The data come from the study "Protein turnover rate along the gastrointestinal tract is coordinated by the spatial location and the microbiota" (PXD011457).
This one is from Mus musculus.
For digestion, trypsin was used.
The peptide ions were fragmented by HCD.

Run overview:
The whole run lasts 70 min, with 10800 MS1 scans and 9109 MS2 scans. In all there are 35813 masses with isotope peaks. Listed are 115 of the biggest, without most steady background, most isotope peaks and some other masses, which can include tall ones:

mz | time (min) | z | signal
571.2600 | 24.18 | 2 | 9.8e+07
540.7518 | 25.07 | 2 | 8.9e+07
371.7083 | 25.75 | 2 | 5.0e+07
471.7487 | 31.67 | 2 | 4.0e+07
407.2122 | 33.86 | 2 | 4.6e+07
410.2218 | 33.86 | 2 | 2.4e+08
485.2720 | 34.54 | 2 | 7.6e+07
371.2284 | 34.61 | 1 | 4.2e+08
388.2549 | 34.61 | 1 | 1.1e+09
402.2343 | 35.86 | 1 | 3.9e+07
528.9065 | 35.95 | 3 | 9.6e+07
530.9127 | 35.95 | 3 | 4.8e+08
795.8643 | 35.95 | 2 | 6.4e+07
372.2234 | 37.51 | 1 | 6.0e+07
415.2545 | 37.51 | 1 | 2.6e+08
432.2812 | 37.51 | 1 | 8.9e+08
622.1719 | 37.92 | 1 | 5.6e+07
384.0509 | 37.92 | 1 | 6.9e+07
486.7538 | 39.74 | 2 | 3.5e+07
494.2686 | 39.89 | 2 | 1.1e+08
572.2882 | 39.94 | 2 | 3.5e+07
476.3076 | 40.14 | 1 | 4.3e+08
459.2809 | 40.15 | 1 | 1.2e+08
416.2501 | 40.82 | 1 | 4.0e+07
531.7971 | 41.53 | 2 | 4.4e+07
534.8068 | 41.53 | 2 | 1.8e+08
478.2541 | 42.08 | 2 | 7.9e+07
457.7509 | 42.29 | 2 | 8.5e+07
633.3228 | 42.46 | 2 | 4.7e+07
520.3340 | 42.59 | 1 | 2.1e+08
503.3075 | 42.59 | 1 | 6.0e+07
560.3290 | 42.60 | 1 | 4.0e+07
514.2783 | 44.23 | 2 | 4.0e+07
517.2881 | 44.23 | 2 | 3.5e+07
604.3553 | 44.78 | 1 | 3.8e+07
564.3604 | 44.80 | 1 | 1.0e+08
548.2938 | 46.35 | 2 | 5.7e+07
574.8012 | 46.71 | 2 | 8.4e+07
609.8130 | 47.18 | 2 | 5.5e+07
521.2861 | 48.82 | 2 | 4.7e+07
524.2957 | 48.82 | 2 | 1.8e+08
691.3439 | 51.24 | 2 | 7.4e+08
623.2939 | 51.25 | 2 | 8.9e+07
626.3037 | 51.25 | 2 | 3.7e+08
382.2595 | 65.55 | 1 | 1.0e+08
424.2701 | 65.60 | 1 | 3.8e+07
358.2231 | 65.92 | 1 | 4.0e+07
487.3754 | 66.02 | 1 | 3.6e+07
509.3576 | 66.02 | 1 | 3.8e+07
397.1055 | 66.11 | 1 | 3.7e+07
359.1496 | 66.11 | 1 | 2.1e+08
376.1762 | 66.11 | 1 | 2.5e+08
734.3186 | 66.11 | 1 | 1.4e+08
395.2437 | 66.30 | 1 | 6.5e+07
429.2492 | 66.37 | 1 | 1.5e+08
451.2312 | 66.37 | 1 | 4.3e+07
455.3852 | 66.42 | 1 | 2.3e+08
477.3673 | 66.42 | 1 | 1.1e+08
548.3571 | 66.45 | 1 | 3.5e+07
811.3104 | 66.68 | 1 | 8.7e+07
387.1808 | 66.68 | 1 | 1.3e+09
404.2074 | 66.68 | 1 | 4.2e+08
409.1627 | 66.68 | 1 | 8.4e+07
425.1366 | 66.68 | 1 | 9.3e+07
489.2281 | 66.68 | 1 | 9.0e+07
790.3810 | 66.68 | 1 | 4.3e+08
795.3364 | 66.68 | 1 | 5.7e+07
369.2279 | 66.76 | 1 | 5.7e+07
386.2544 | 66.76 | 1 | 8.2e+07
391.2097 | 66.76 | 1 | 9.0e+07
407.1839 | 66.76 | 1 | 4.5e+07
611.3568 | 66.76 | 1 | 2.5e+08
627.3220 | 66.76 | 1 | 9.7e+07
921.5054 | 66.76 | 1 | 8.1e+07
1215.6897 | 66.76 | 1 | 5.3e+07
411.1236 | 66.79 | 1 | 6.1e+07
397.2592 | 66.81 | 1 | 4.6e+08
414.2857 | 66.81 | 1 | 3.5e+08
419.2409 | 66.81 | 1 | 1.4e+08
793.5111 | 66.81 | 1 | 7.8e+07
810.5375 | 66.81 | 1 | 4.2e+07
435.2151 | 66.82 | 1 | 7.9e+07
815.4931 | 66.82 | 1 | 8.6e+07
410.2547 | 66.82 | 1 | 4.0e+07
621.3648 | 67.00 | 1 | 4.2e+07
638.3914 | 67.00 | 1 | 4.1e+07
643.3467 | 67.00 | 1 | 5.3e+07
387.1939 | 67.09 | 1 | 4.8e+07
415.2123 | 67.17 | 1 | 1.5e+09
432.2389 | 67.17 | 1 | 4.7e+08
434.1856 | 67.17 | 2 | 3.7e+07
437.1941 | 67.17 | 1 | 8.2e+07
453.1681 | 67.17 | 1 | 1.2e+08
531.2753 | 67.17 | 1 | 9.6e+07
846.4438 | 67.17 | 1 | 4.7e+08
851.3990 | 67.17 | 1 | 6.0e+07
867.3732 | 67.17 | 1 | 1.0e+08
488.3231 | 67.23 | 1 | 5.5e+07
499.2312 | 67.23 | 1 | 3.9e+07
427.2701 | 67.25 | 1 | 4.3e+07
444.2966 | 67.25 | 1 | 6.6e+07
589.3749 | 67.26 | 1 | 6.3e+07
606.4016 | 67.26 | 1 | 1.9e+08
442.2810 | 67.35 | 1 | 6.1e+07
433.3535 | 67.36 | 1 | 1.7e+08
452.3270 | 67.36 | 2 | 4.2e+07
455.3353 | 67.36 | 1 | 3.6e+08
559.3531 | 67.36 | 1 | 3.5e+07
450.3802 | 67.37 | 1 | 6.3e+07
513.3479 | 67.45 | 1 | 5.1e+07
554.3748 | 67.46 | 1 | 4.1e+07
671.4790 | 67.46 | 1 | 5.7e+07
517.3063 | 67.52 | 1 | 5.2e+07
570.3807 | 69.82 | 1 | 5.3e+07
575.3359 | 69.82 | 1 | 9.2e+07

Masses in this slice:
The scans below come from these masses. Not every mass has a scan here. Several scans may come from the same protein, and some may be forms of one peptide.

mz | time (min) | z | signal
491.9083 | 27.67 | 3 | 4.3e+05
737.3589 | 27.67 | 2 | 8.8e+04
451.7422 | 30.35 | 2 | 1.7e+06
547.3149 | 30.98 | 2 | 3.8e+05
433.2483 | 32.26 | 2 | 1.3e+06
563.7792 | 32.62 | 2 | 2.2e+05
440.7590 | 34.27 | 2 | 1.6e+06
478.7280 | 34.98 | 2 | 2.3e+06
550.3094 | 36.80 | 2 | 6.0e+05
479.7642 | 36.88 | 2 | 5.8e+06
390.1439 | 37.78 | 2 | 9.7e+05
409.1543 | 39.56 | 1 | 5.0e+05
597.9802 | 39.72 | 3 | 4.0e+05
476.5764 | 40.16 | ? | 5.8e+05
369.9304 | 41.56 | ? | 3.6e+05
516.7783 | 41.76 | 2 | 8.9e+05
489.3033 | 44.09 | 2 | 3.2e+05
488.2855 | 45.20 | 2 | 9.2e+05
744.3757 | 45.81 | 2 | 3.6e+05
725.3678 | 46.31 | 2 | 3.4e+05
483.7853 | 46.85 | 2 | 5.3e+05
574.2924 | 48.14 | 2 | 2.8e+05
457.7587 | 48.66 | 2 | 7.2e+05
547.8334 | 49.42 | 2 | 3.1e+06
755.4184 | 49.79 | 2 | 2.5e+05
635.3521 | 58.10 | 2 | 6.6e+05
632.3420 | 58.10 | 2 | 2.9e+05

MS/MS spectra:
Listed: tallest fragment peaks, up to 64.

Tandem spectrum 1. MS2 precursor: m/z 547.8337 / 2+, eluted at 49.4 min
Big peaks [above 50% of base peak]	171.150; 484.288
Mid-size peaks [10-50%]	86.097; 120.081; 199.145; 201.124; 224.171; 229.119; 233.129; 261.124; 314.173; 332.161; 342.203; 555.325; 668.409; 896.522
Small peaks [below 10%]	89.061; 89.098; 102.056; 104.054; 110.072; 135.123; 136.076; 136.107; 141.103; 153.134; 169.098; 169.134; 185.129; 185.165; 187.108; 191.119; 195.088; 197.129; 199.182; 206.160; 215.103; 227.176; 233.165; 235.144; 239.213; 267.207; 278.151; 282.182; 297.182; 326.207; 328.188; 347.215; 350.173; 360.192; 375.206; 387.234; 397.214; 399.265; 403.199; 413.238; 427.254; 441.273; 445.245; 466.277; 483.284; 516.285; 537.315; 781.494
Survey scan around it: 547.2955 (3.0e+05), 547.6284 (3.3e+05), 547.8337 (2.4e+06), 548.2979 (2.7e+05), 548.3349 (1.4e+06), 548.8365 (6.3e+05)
Explained peaks: 153.134 [y1 +K(+6.02)], 224.171 [y2 +A], 387.234 [y3 +Y], 484.288 [y4 +P], 555.325 [y5 +A], 668.409 [y6 +L], 781.494 [y7 +L], 896.522 [y8 +D], 199.145 [b2 +VV], 314.173 [b3 +D], 427.254 [b4 +L], 135.123 [y1-H2O], 136.107 [y1-NH3], 206.160 [y2-H2O], 466.277 [y4-H2O], 171.150 [a2], 141.103 [internal AP-CO], 169.098 [internal AP], 185.129 [internal LA], 187.108 [internal VD-CO], 199.182 [internal LL-CO], 201.124 [internal DL-CO], 215.103 [internal VD], 227.176 [internal LL], 229.119 [internal DL], 233.129 [internal PY-CO], 261.124 [internal PY], 282.182 [internal LAP], 328.188 [internal VDL], 332.161 [internal APY], 342.203 [internal DLL], 403.199 [internal APYA], 413.238 [internal DLLA], 441.273 [internal VDLL], 445.245 [internal LAPY], 86.097 [immonium L/I], 136.076 [immonium Y]
Likeliest peptide: VVDLLAPYAK(+6.02)
Confidence in the match: 0.99

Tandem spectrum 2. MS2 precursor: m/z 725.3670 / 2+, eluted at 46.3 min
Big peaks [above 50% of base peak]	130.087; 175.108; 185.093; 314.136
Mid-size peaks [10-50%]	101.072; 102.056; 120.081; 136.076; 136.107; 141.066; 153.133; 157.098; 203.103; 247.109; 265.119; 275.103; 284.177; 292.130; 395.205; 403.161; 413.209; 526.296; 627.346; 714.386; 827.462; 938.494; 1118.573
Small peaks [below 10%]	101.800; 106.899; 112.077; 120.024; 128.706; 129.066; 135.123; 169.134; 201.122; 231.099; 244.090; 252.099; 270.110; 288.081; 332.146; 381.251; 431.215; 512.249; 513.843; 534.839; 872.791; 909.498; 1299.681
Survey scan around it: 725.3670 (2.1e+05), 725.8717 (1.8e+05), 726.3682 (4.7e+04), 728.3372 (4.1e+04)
Explained peaks: 153.133 [y1 +K(+6.02)], 284.177 [y2 +M], 413.209 [y3 +E], 526.296 [y4 +L], 627.346 [y5 +T], 714.386 [y6 +S], 827.462 [y7 +L], 1118.573 [y9 +YQ], 203.103 [b2 +TT], 332.146 [b3 +E], 135.123 [y1-H2O], 136.107 [y1-NH3], 395.205 [y3-H2O], 938.494 [y8-NH3], 185.093 [b2-H2O], 314.136 [b3-H2O], 175.108 [a2], 201.122 [internal LS], 231.099 [internal TE], 292.130 [internal YQ], 431.215 [internal STLE], 101.072 [immonium Q], 102.056 [immonium E], 136.076 [immonium Y]
Likeliest peptide: TTEYQLSTLEMK(+6.02)
Confidence in the match: 0.99

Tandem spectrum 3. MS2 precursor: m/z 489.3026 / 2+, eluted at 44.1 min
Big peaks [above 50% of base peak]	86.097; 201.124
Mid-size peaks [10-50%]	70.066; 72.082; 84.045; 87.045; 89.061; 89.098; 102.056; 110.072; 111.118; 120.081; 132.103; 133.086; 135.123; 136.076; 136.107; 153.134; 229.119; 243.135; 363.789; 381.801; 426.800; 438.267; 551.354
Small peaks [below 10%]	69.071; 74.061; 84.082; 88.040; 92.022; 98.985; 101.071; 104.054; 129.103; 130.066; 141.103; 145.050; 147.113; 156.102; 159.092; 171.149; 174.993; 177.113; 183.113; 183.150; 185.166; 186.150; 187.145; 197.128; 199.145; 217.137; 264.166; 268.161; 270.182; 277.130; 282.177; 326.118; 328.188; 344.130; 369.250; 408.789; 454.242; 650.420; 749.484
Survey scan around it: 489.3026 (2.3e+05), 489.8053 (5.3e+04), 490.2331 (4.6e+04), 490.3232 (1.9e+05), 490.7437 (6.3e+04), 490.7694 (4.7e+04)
Explained peaks: 153.134 [y1 +K(+6.02)], 282.177 [y2 +E], 438.267 [y4 +GV], 551.354 [y5 +L], 650.420 [y6 +V], 749.484 [y7 +V], 229.119 [b2 +DI], 328.188 [b3 +V], 135.123 [y1-H2O], 136.107 [y1-NH3], 264.166 [y2-H2O], 88.040 [a1], 201.124 [a2], 270.182 [internal VLG], 369.250 [internal VVLG], 72.082 [immonium V], 84.045 [immonium E-H2O], 86.097 [immonium L/I], 102.056 [immonium E]
Likeliest peptide: DIVVLGVEK(+6.02)
Confidence in the match: 0.99

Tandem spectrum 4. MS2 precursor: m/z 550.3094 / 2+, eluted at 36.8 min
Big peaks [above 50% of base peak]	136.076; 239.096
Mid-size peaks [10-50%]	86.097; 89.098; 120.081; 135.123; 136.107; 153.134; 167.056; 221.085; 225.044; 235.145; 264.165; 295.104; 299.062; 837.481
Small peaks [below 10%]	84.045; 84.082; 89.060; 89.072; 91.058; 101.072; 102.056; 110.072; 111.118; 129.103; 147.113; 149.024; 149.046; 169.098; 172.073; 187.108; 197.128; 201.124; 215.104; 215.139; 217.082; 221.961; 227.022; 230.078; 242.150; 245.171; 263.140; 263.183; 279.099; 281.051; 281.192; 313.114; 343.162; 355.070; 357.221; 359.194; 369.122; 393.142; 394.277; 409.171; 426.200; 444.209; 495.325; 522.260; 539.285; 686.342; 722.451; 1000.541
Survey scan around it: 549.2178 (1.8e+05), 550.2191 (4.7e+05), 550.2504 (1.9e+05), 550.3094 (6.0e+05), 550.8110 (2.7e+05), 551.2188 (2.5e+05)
Explained peaks: 153.134 [y1 +K(+6.02)], 281.192 [y2 +Q], 394.277 [y3 +L], 495.325 [y4 +T], 722.451 [y6 +NL], 837.481 [y7 +D], 1000.541 [y8 +Y], 263.140 [b2 +VY], 135.123 [y1-H2O], 136.107 [y1-NH3], 263.183 [y2-H2O], 264.165 [y2-NH3], 235.145 [a2], 343.162 [internal DNL], 393.142 [internal YDN], 444.209 [internal DNLT], 84.045 [immonium Q-NH3], 86.097 [immonium L/I], 101.072 [immonium Q], 136.076 [immonium Y]
Likeliest peptide: VYDNLTLQK(+6.02)
Confidence in the match: 0.99

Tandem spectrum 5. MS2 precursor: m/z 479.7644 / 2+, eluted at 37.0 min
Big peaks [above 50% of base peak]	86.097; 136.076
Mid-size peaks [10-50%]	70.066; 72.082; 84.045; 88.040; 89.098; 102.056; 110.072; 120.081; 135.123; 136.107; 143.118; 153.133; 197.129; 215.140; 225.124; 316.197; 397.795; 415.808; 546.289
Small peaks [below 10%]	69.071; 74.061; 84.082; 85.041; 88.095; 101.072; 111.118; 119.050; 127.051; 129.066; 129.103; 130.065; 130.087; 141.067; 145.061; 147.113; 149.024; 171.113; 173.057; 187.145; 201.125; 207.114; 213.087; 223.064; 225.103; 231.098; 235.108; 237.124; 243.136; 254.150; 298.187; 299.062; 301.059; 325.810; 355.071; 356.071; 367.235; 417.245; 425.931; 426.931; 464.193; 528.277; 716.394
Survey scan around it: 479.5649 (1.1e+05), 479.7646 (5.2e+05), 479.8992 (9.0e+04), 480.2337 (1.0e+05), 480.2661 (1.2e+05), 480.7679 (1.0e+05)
Explained peaks: 153.133 [y1 +K(+6.02)], 316.197 [y2 +Y], 417.245 [y3 +T], 546.289 [y4 +E], 716.394 [y6 +GI], 243.136 [b2 +EL], 135.123 [y1-H2O], 136.107 [y1-NH3], 298.187 [y2-H2O], 528.277 [y4-H2O], 225.124 [b2-H2O], 102.056 [a1], 215.140 [a2], 143.118 [internal LG-CO], 171.113 [internal LG], 213.087 [internal ET-H2O], 231.098 [internal ET], 74.061 [immonium T], 84.045 [immonium E-H2O], 86.097 [immonium L/I], 136.076 [immonium Y]
Likeliest peptide: ELGIETYK(+6.02)
Confidence in the match: 0.80
Close rivals: ELGLETYK(+6.02), 0.15

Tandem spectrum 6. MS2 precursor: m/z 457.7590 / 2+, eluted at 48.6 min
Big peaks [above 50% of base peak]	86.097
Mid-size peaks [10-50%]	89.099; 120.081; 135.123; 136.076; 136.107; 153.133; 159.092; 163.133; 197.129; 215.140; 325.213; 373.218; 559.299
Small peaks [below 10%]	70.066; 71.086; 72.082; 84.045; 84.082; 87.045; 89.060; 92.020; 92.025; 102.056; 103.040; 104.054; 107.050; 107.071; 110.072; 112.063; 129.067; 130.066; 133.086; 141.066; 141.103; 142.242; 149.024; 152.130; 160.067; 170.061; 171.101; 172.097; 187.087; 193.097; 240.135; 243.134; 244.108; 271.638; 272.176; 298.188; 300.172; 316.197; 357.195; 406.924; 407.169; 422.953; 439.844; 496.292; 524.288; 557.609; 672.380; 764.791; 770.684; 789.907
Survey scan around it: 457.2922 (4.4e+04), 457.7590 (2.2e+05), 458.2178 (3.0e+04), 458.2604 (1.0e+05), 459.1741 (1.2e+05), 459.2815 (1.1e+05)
Explained peaks: 153.133 [y1 +K(+6.02)], 316.197 [y2 +Y], 373.218 [y3 +G], 559.299 [y4 +W], 672.380 [y5 +L], 243.134 [b2 +EL], 135.123 [y1-H2O], 136.107 [y1-NH3], 298.188 [y2-H2O], 271.638 [y4-NH3++], 524.288 [b4-H2O], 102.056 [a1], 215.140 [a2], 244.108 [internal WG], 272.176 [internal LW-CO], 300.172 [internal LW], 357.195 [internal LWG], 407.169 [internal WGY], 84.045 [immonium E-H2O], 86.097 [immonium L/I], 136.076 [immonium Y], 159.092 [immonium W]
Likeliest peptide: ELLWGYK(+6.02)
Confidence in the match: 0.99

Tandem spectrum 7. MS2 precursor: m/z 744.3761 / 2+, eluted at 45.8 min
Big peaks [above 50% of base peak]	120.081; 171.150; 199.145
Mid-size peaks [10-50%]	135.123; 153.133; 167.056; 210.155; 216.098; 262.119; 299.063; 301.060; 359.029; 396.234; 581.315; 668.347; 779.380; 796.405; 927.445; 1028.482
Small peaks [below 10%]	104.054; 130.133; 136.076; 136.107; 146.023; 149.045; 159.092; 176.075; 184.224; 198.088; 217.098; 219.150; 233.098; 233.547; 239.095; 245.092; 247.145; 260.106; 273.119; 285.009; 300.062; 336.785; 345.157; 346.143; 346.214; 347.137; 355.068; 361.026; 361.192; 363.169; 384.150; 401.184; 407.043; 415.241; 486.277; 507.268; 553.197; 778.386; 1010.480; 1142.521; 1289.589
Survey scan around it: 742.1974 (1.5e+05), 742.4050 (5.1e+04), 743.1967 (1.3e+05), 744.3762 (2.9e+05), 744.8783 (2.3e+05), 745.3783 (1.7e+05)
Explained peaks: 153.133 [y1 +K(+6.02)], 210.155 [y2 +G], 396.234 [y3 +W], 581.315 [y5 +GQ], 668.347 [y6 +S], 796.405 [y7 +Q], 927.445 [y8 +M], 1028.482 [y9 +T], 199.145 [b2 +VV], 346.214 [b3 +F], 135.123 [y1-H2O], 136.107 [y1-NH3], 507.268 [y4-NH3], 778.386 [y7-H2O], 779.380 [y7-NH3], 1010.480 [y9-H2O], 171.150 [a2], 198.088 [internal NT-H2O], 216.098 [internal NT], 219.150 [internal VF-CO], 233.098 [internal TM], 247.145 [internal VF], 260.106 [internal MQ], 262.119 [internal FN], 273.119 [internal QSG], 345.157 [internal FNT-H2O], 347.137 [internal NTM], 363.169 [internal FNT], 104.054 [immonium M], 120.081 [immonium F], 159.092 [immonium W]
Likeliest peptide: VVFNTMQSGQWGK(+6.02)
Confidence in the match: 0.99

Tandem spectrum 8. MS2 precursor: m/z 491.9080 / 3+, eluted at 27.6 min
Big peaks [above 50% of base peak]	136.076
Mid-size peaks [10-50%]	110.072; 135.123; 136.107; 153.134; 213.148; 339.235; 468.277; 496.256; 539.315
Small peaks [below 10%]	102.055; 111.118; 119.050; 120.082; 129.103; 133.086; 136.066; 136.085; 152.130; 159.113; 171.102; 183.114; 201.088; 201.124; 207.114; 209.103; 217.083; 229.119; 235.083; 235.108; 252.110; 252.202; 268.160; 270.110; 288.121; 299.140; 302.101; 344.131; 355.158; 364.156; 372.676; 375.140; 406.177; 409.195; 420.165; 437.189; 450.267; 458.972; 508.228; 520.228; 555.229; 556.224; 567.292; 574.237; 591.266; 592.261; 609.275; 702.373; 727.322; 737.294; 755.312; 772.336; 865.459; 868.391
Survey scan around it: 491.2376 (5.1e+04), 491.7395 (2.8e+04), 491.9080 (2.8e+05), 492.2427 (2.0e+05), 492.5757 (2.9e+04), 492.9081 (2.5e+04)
Explained peaks: 153.134 [y1 +K(+6.02)], 252.202 [y2 +V], 339.235 [y3 +S], 468.277 [y4 +E], 539.315 [y5 +A], 702.373 [y6 +Y], 437.189 [b4], 508.228 [b5 +A], 609.275 [b6 +T], 772.336 [b7 +Y], 135.123 [y1-H2O], 136.107 [y1-NH3], 450.267 [y4-H2O], 420.165 [b4-NH3], 591.266 [b6-H2O], 755.312 [b7-NH3], 409.195 [a4], 201.088 [internal AE], 207.114 [internal YA-CO], 209.103 [internal HA], 217.083 [internal ES], 235.108 [internal YA], 252.110 [internal NH], 270.110 [internal AES-H2O], 288.121 [internal AES], 102.055 [immonium E], 110.072 [immonium H], 136.076 [immonium Y]
Likeliest peptide: ANNHATYYAESVK(+6.02)
Confidence in the match: 0.99

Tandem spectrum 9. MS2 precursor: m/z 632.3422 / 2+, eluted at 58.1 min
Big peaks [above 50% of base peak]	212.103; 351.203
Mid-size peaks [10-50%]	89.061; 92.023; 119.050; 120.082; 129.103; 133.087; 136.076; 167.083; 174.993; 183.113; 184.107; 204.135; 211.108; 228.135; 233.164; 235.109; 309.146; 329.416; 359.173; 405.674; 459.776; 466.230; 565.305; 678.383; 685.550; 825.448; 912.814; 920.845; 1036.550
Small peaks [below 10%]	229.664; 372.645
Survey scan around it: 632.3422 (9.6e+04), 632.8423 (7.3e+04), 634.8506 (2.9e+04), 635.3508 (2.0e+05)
Explained peaks: 204.135 [y2 +GK], 351.203 [y3 +F], 466.230 [y4 +D], 565.305 [y5 +V], 678.383 [y6 +L], 825.448 [y7 +F], 1036.550 [y9 +PN], 228.135 [b2 +LN], 129.103 [y1-H2O], 211.108 [b2-NH3], 359.173 [internal PNF], 120.082 [immonium F]
Likeliest peptide: LNPNFLVDFGK
Confidence in the match: 0.99

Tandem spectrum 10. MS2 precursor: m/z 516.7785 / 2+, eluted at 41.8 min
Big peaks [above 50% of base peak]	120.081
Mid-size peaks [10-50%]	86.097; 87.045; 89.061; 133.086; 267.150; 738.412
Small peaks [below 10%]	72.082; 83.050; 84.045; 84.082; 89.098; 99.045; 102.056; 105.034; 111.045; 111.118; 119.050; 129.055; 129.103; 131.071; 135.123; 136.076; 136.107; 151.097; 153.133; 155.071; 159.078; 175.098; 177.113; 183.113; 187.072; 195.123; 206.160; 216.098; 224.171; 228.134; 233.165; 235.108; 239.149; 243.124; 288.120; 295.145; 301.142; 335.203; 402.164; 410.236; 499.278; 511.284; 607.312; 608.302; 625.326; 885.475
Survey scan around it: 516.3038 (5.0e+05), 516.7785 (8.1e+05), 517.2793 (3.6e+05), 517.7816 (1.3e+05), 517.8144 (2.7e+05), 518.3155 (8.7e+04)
Explained peaks: 153.133 [y1 +K(+6.02)], 224.171 [y2 +A], 410.236 [y4 +GE], 511.284 [y5 +T], 625.326 [y6 +N], 738.412 [y7 +L], 885.475 [y8 +F], 295.145 [b2 +FF], 135.123 [y1-H2O], 136.107 [y1-NH3], 206.160 [y2-H2O], 335.203 [y3-H2O], 607.312 [y6-H2O], 608.302 [y6-NH3], 267.150 [a2], 159.078 [internal TG], 187.072 [internal GE], 216.098 [internal NT], 228.134 [internal LN], 288.120 [internal TGE], 402.164 [internal NTGE], 84.045 [immonium E-H2O], 86.097 [immonium L/I], 102.056 [immonium E], 120.081 [immonium F]
Likeliest peptide: FFLNTGEAK(+6.02)
Confidence in the match: 0.99

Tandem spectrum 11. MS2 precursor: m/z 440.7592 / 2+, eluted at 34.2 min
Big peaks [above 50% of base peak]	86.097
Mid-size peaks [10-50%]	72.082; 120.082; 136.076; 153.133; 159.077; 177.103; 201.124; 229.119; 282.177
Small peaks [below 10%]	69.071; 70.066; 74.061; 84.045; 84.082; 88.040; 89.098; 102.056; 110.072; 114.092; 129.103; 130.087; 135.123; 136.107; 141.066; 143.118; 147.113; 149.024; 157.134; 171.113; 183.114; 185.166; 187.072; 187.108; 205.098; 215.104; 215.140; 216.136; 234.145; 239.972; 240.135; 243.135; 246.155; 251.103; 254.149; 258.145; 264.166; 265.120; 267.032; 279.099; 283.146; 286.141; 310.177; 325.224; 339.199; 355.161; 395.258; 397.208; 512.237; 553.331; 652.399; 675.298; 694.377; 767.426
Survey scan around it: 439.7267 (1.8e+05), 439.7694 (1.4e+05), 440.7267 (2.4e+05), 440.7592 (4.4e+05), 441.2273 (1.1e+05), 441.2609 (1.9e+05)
Explained peaks: 153.133 [y1 +K(+6.02)], 282.177 [y2 +E], 395.258 [y3 +I], 553.331 [y5 +GT], 652.399 [y6 +V], 767.426 [y7 +D], 229.119 [b2 +LD], 135.123 [y1-H2O], 136.107 [y1-NH3], 264.166 [y2-H2O], 310.177 [b3-H2O], 201.124 [a2], 141.066 [internal GT-H2O], 159.077 [internal GT], 187.108 [internal DV-CO], 215.104 [internal DV], 215.140 [internal TI], 240.135 [internal VGT-H2O], 243.135 [internal IE], 258.145 [internal VGT], 72.082 [immonium V], 74.061 [immonium T], 84.045 [immonium E-H2O], 86.097 [immonium L/I], 88.040 [immonium D], 102.056 [immonium E]
Likeliest peptide: LDVGTIEK(+6.02)
Confidence in the match: 0.99

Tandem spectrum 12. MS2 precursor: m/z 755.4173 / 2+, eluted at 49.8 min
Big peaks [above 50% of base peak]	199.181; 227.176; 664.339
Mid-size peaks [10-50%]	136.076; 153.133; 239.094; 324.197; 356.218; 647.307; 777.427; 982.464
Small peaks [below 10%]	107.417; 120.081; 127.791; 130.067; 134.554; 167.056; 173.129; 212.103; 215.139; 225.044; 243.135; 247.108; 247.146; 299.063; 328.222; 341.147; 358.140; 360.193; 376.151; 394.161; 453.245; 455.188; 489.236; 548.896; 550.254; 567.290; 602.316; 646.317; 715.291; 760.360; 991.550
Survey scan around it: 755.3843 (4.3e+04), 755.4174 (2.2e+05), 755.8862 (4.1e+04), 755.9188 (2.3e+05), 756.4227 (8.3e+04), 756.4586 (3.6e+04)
Explained peaks: 153.133 [y1 +K(+6.02)], 324.197 [y3 +NG], 453.245 [y4 +E], 567.290 [y5 +N], 664.339 [y6 +P], 777.427 [y7 +L], 991.550 [y9 +TL], 227.176 [b2 +IL], 356.218 [b3 +E], 550.254 [y5-NH3], 646.317 [y6-H2O], 647.307 [y6-NH3], 602.316 [b5-H2O], 199.181 [a2], 328.222 [a3], 212.103 [internal PN], 215.139 [internal TL], 243.135 [internal LE], 341.147 [internal PNE], 376.151 [internal EYT-H2O], 394.161 [internal EYT], 455.188 [internal PNEN], 136.076 [immonium Y]
Likeliest peptide: ILEYTLLPNENGK(+6.02)
Confidence in the match: 0.99

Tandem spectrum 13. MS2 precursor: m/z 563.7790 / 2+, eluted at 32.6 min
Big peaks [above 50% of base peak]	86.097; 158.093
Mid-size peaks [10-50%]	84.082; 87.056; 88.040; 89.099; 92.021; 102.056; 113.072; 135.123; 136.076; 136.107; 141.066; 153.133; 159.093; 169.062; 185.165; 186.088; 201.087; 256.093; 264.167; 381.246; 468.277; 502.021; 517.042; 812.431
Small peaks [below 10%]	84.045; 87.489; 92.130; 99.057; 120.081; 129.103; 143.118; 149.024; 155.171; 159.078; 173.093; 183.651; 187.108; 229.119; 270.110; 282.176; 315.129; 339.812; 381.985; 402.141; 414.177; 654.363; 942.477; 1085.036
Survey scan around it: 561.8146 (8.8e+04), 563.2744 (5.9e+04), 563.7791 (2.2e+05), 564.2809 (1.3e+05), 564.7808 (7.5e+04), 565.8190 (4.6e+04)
Explained peaks: 153.133 [y1 +K(+6.02)], 282.176 [y2 +E], 381.246 [y3 +V], 468.277 [y4 +S], 654.363 [y5 +W], 812.431 [y7 +GT], 186.088 [b2 +NA], 315.129 [b3 +E], 135.123 [y1-H2O], 136.107 [y1-NH3], 264.167 [y2-H2O], 169.062 [b2-NH3], 87.056 [a1], 158.093 [a2], 141.066 [internal GT-H2O], 159.078 [internal GT], 173.093 [internal AE-CO], 187.108 [internal SV], 201.087 [internal AE], 229.119 [internal VE], 84.045 [immonium E-H2O], 102.056 [immonium E], 159.093 [immonium W]
Likeliest peptide: NAEGTWSVEK(+6.02)
Confidence in the match: 0.99

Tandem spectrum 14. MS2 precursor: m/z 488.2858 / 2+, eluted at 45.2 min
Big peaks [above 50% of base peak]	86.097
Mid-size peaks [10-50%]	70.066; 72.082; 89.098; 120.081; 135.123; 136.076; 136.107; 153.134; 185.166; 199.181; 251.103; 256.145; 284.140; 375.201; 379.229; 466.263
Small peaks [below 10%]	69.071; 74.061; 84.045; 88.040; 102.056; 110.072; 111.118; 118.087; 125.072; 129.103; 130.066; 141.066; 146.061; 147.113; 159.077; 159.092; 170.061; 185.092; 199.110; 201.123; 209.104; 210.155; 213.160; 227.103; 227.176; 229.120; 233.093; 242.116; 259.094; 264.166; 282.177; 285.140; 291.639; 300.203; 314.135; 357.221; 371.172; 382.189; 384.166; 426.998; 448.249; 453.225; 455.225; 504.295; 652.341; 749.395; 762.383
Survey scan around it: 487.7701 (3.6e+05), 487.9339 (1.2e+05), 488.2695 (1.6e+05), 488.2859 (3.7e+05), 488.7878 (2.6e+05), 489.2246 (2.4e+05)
Explained peaks: 153.134 [y1 +K(+6.02)], 282.177 [y2 +E], 379.229 [y3 +P], 466.263 [y4 +S], 652.341 [y5 +W], 749.395 [y6 +P], 375.201 [y6++], 227.176 [b2 +LL], 135.123 [y1-H2O], 136.107 [y1-NH3], 264.166 [y2-H2O], 448.249 [y4-H2O], 199.181 [a2], 185.092 [internal SP], 199.110 [internal PE-CO], 227.103 [internal PE], 256.145 [internal PW-CO], 284.140 [internal PW], 314.135 [internal SPE], 371.172 [internal PWS], 70.066 [immonium P], 84.045 [immonium E-H2O], 86.097 [immonium L/I], 102.056 [immonium E], 159.092 [immonium W]
Likeliest peptide: LLPWSPEK(+6.02)
Confidence in the match: 0.99

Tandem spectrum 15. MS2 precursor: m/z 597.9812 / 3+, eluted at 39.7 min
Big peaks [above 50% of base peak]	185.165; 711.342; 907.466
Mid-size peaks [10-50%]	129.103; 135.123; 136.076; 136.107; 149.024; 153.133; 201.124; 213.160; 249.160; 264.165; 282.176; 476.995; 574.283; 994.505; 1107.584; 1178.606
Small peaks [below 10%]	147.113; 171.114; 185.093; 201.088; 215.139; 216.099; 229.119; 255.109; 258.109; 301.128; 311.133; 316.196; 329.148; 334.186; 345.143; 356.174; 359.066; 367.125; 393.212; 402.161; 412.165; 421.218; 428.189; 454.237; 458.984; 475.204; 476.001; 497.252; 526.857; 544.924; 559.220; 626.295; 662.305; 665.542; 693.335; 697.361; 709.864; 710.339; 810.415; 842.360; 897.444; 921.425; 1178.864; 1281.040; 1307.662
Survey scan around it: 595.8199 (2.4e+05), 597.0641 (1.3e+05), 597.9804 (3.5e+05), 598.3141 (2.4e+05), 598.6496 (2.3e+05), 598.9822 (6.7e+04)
Explained peaks: 153.133 [y1 +K(+6.02)], 282.176 [y2 +E], 574.283 [y4 +YE], 711.342 [y5 +H], 356.174 [y5++], 810.415 [y6 +V], 907.466 [y7 +P], 454.237 [y7++], 994.505 [y8 +S], 1107.584 [y9 +L], 1178.606 [y10 +A], 1307.662 [y11 +E], 213.160 [b2 +VL], 135.123 [y1-H2O], 136.107 [y1-NH3], 264.165 [y2-H2O], 393.212 [y3-H2O], 693.335 [y5-H2O], 185.165 [a2], 171.114 [internal LG], 185.093 [internal SP], 201.088 [internal EA], 201.124 [internal LS], 216.099 [internal SQ], 258.109 [internal QE], 301.128 [internal HY], 311.133 [internal QEA-H2O], 329.148 [internal QEA], 334.186 [internal PVH], 345.143 [internal SQE], 402.161 [internal GSQE], 421.218 [internal SPVH], 497.252 [internal PVHY], 559.220 [internal HYEE], 626.295 [internal PVHYE], 136.076 [immonium Y]
Likeliest peptide: VLGSQEALSPVHYEEK(+6.02)
Confidence in the match: 0.99

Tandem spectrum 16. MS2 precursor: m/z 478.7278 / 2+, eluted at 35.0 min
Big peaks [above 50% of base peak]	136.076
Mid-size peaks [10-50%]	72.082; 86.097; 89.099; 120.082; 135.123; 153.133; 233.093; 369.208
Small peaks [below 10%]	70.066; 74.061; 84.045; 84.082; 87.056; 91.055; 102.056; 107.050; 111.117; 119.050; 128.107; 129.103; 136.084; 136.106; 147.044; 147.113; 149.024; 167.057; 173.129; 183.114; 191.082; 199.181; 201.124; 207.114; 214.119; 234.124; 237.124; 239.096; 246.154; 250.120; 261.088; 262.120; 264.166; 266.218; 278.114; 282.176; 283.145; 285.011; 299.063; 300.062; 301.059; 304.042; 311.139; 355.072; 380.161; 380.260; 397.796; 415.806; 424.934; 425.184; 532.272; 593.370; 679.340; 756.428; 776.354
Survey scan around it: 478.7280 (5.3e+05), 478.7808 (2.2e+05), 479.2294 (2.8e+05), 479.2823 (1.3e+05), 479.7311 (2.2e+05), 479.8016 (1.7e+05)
Explained peaks: 153.133 [y1 +K(+6.02)], 282.176 [y2 +E], 369.208 [y3 +S], 532.272 [y4 +Y], 679.340 [y5 +F], 278.114 [b2 +YN], 425.184 [b3 +F], 135.123 [y1-H2O], 136.106 [y1-NH3], 264.166 [y2-H2O], 776.354 [y6-NH3], 261.088 [b2-NH3], 250.120 [a2], 234.124 [internal NF-CO], 262.120 [internal NF], 283.145 [internal FY-CO], 311.139 [internal FY], 84.045 [immonium E-H2O], 87.056 [immonium N], 102.056 [immonium E], 120.082 [immonium F], 136.076 [immonium Y]
Likeliest peptide: YNFYSEK(+6.02)
Confidence in the match: 0.99

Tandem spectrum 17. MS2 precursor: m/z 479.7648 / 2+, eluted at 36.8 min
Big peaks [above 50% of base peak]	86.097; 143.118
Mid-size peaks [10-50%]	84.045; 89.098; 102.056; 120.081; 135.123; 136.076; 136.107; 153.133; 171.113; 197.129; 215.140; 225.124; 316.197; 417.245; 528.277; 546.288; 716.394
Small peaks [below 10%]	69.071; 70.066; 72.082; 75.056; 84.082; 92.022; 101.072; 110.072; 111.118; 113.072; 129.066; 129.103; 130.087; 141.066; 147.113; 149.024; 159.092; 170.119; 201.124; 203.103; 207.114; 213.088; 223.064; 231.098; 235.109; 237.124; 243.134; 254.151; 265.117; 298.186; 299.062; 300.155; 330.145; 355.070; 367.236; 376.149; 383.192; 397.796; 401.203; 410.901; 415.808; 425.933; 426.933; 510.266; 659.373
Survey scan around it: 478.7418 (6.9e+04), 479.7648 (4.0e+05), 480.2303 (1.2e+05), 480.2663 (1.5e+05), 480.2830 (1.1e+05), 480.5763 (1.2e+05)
Explained peaks: 153.133 [y1 +K(+6.02)], 316.197 [y2 +Y], 417.245 [y3 +T], 546.288 [y4 +E], 659.373 [y5 +I], 716.394 [y6 +G], 243.134 [b2 +EL], 300.155 [b3 +G], 135.123 [y1-H2O], 136.107 [y1-NH3], 298.186 [y2-H2O], 528.277 [y4-H2O], 225.124 [b2-H2O], 102.056 [a1], 215.140 [a2], 143.118 [internal LG-CO], 171.113 [internal LG], 203.103 [internal ET-CO], 213.088 [internal ET-H2O], 231.098 [internal ET], 237.124 [internal TY-CO], 265.117 [internal TY], 401.203 [internal GIET], 84.045 [immonium E-H2O], 86.097 [immonium L/I], 136.076 [immonium Y]
Likeliest peptide: ELGIETYK(+6.02)
Confidence in the match: 0.80
Close rivals: ELGLETYK(+6.02), 0.15

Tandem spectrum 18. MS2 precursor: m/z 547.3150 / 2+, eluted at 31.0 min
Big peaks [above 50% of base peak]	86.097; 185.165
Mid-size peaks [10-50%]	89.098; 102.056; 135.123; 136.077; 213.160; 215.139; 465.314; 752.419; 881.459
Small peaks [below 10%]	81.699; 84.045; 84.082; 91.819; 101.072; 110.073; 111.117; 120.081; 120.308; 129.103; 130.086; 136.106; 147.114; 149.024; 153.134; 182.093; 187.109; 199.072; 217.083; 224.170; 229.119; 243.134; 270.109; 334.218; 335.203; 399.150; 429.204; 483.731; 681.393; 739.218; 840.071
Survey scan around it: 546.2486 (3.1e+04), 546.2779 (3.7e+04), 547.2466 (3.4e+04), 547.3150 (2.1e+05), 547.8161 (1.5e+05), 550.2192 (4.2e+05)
Explained peaks: 153.134 [y1 +K(+6.02)], 224.170 [y2 +A], 465.314 [y4 +IQ], 681.393 [y6 +SE], 752.419 [y7 +A], 881.459 [y8 +E], 213.160 [b2 +VI], 135.123 [y1-H2O], 136.106 [y1-NH3], 334.218 [y3-H2O], 335.203 [y3-NH3], 185.165 [a2], 199.072 [internal SE-H2O], 215.139 [internal IE-CO], 217.083 [internal SE], 243.134 [internal IE], 84.045 [immonium E-H2O], 86.097 [immonium L/I], 101.072 [immonium Q], 102.056 [immonium E]
Likeliest peptide: VIEASEIQAK(+6.02)
Confidence in the match: 0.99

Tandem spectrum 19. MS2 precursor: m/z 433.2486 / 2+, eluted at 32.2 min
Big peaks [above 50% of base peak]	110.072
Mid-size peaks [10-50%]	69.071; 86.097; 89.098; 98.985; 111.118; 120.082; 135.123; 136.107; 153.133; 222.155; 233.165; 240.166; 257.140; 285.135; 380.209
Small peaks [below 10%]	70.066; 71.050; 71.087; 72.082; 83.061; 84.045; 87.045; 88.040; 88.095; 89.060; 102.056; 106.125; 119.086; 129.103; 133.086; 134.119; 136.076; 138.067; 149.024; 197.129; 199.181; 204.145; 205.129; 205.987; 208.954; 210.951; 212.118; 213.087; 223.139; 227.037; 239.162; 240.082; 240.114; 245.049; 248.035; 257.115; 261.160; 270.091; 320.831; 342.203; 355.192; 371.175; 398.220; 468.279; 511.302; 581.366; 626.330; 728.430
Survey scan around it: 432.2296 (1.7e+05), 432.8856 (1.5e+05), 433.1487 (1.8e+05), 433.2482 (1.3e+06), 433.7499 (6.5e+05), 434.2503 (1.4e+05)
Explained peaks: 153.133 [y1 +K(+6.02)], 240.166 [y2 +S], 355.192 [y3 +D], 468.279 [y4 +L], 581.366 [y5 +L], 728.430 [y6 +F], 285.135 [b2 +HF], 398.220 [b3 +L], 511.302 [b4 +L], 626.330 [b5 +D], 135.123 [y1-H2O], 136.107 [y1-NH3], 222.155 [y2-H2O], 223.139 [y2-NH3], 380.209 [b3-H2O], 257.140 [a2], 233.165 [internal FL-CO], 261.160 [internal FL], 342.203 [internal LLD], 86.097 [immonium L/I], 88.040 [immonium D], 110.072 [immonium H], 120.082 [immonium F]
Likeliest peptide: HFLLDSK(+6.02)
Confidence in the match: 0.99

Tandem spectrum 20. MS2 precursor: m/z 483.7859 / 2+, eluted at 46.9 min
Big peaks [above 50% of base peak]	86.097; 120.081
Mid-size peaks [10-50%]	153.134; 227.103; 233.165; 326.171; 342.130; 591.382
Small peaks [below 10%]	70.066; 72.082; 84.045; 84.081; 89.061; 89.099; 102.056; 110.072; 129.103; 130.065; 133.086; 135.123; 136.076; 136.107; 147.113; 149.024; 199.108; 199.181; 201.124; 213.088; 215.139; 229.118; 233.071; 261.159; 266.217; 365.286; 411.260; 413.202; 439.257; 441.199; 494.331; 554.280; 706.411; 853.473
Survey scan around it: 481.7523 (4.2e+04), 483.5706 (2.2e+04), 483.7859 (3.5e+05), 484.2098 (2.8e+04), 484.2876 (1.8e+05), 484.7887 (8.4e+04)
Explained peaks: 153.134 [y1 +K(+6.02)], 266.217 [y2 +L], 365.286 [y3 +V], 494.331 [y4 +E], 591.382 [y5 +P], 706.411 [y6 +D], 853.473 [y7 +F], 261.159 [b2 +LF], 135.123 [y1-H2O], 136.107 [y1-NH3], 233.165 [a2], 199.108 [internal PE-CO], 201.124 [internal EV-CO], 213.088 [internal DP], 227.103 [internal PE], 229.118 [internal EV], 326.171 [internal PEV], 342.130 [internal DPE], 439.257 [internal PEVL], 441.199 [internal DPEV], 70.066 [immonium P], 72.082 [immonium V], 84.045 [immonium E-H2O], 86.097 [immonium L/I], 102.056 [immonium E], 120.081 [immonium F]
Likeliest peptide: LFDPEVLK(+6.02)
Confidence in the match: 0.99

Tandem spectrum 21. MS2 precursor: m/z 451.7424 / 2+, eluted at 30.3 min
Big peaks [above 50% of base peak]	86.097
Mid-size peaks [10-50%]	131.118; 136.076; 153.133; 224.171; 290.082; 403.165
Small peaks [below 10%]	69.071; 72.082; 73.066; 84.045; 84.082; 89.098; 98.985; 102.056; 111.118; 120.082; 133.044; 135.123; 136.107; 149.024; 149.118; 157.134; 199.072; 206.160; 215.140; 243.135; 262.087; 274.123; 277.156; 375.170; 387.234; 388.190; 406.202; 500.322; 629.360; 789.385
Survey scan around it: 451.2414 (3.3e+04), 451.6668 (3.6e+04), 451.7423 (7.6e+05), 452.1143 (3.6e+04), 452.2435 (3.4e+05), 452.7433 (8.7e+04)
Explained peaks: 153.133 [y1 +K(+6.02)], 224.171 [y2 +A], 387.234 [y3 +Y], 500.322 [y4 +L], 629.360 [y5 +E], 789.385 [y6 +C(+57.02)], 274.123 [b2 +IC(+57.02)], 403.165 [b3 +E], 135.123 [y1-H2O], 136.107 [y1-NH3], 206.160 [y2-H2O], 375.170 [a3], 215.140 [internal EL-CO], 243.135 [internal EL], 262.087 [internal C(+57.02)E-CO], 277.156 [internal LY], 290.082 [internal C(+57.02)E], 84.045 [immonium E-H2O], 86.097 [immonium L/I], 102.056 [immonium E], 133.044 [immonium C(cam)], 136.076 [immonium Y]
Likeliest peptide: IC(+57.02)ELYAK(+6.02)
Confidence in the match: 0.80
Close rivals: LC(+57.02)ELYAK(+6.02), 0.15

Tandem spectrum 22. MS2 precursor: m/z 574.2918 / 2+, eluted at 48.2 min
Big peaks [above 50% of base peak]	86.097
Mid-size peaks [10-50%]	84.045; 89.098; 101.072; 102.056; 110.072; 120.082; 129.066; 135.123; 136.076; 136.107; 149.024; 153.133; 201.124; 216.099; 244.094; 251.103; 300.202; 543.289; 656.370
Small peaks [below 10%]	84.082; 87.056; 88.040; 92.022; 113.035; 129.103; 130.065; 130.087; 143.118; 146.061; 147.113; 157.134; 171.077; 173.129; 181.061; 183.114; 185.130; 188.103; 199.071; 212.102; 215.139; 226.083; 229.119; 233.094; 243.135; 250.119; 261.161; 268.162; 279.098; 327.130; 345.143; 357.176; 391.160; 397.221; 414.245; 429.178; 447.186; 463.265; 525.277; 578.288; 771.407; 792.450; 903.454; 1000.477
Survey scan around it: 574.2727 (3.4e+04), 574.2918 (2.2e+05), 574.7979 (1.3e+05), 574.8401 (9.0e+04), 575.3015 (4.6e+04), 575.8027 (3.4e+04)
Explained peaks: 153.133 [y1 +K(+6.02)], 300.202 [y2 +F], 414.245 [y3 +N], 543.289 [y4 +E], 656.370 [y5 +L], 216.099 [b2 +TN], 345.143 [b3 +E], 135.123 [y1-H2O], 136.107 [y1-NH3], 397.221 [y3-NH3], 525.277 [y4-H2O], 199.071 [b2-NH3], 327.130 [b3-H2O], 188.103 [a2], 215.139 [internal LE-CO], 226.083 [internal NE-H2O], 243.135 [internal LE], 244.094 [internal NE], 261.161 [internal FL], 357.176 [internal LEN], 391.160 [internal NEF], 84.045 [immonium E-H2O], 86.097 [immonium L/I], 87.056 [immonium N], 102.056 [immonium E], 120.082 [immonium F]
Likeliest peptide: TNEFLENFK(+6.02)
Confidence in the match: 0.99

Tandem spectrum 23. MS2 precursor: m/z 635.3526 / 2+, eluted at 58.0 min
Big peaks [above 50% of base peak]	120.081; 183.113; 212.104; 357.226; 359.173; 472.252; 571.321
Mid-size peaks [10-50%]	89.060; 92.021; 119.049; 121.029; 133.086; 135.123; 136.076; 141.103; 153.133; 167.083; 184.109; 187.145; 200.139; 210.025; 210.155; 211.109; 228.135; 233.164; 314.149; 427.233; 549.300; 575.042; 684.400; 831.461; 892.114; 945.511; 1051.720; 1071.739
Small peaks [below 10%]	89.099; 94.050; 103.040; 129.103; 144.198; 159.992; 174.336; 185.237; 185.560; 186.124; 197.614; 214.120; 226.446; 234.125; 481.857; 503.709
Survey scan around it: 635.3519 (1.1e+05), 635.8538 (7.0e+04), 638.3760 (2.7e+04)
Against scan 9, the neutral mass is about 6.02 Da heavier. The peaks in common include that scan's b2. Shifted by that mass: scan 9's y2 to 210.155, y3 to 357.226, y4 to 472.252, y5 to 571.321, y6 to 684.400.
Explained peaks: 153.133 [y1 +K(+6.02)], 210.155 [y2 +G], 357.226 [y3 +F], 472.252 [y4 +D], 571.321 [y5 +V], 684.400 [y6 +L], 831.461 [y7 +F], 945.511 [y8 +N], 228.135 [b2 +LN], 135.123 [y1-H2O], 211.109 [b2-NH3], 200.139 [a2], 184.109 [internal NP-CO], 212.104 [internal NP], 359.173 [internal PNF], 120.081 [immonium F]
Likeliest peptide: LNPNFLVDFGK(+6.02)
Confidence in the match: 0.99

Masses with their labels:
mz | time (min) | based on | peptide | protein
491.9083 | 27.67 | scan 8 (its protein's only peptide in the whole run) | ANNHATYYAESVK(+6.02) | Ighv6-6 (rests on one peptide)
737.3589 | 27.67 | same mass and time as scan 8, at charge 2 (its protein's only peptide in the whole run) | ANNHATYYAESVK(+6.02) | Ighv6-6 (rests on one peptide)
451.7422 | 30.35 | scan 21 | IC(+57.02)ELYAK(+6.02) (I or L uncertain) | Maoa (or a close relative)
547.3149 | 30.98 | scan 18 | VIEASEIQAK(+6.02) | Selenbp1 (or a close relative)
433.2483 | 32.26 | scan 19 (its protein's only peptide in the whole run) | HFLLDSK(+6.02) | Anpep (rests on one peptide)
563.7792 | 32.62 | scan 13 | NAEGTWSVEK(+6.02) | Selenbp1
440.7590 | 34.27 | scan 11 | LDVGTIEK(+6.02) | Pnliprp1
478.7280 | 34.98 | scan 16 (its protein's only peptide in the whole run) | YNFYSEK(+6.02) | Leg1 (rests on one peptide)
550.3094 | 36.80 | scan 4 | VYDNLTLQK(+6.02) | Krt20 (or a close relative)
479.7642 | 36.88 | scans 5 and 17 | ELGIETYK(+6.02) (I or L uncertain) | Maoa (or a close relative)
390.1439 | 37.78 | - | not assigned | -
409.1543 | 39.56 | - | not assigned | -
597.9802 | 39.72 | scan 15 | VLGSQEALSPVHYEEK(+6.02) | Maoa
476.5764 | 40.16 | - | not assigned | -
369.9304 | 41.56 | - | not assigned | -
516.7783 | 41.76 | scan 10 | FFLNTGEAK(+6.02) | Pnliprp1
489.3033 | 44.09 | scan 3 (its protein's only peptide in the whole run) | DIVVLGVEK(+6.02) | Psma7 (rests on one peptide)
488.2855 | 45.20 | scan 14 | LLPWSPEK(+6.02) | Pnliprp1
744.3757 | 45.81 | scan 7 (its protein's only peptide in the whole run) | VVFNTMQSGQWGK(+6.02) | Lgals4 (rests on one peptide)
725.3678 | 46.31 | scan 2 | TTEYQLSTLEMK(+6.02) | Krt20 (or a close relative)
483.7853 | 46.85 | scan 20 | LFDPEVLK(+6.02) | Bpifb1
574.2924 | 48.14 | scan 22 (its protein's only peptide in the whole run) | TNEFLENFK(+6.02) | Nipsnap3b (rests on one peptide)
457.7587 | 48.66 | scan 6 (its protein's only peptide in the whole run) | ELLWGYK(+6.02) | Scarb2 (or a close relative) (rests on one peptide)
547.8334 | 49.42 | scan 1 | VVDLLAPYAK(+6.02) | Atp5f1b
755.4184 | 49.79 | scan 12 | ILEYTLLPNENGK(+6.02) | Bpifb1
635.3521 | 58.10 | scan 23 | LNPNFLVDFGK(+6.02) | Selenbp1 (or a close relative)
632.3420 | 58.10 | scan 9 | LNPNFLVDFGK | Selenbp1 (or a close relative)

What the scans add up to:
- Scans 2 and 4: 2 peptides of Keratin, type I cytoskeletal 20 (Krt20, Q9D312). These scans cover residues 186-194 and 388-399 of its 431 residues.
- Scans 5, 15, 17 and 21: 3 peptides of Amine oxidase [flavin-containing] A (Maoa, Q64133). These scans cover residues 83-90 and 373-395 of its 526 residues. 2 of the peptides could also come from a close relative.
- Scans 9, 13, 18 and 23: 3 peptides of Methanethiol oxidase (Selenbp1, P17563). These scans cover residues 121-130, 280-289 and 438-448 of its 472 residues. 2 of the peptides could also come from a close relative.
- Scans 10, 11 and 14: 3 peptides of Inactive pancreatic lipase-related protein 1 (Pnliprp1, Q5BKQ4). These scans cover residues 44-51, 343-351 and 408-415 of its 473 residues.
- Scans 12 and 20: 2 peptides of BPI fold-containing family B member 1 (Bpifb1, Q61114). These scans cover residues 415-422 and 428-440 of its 474 residues.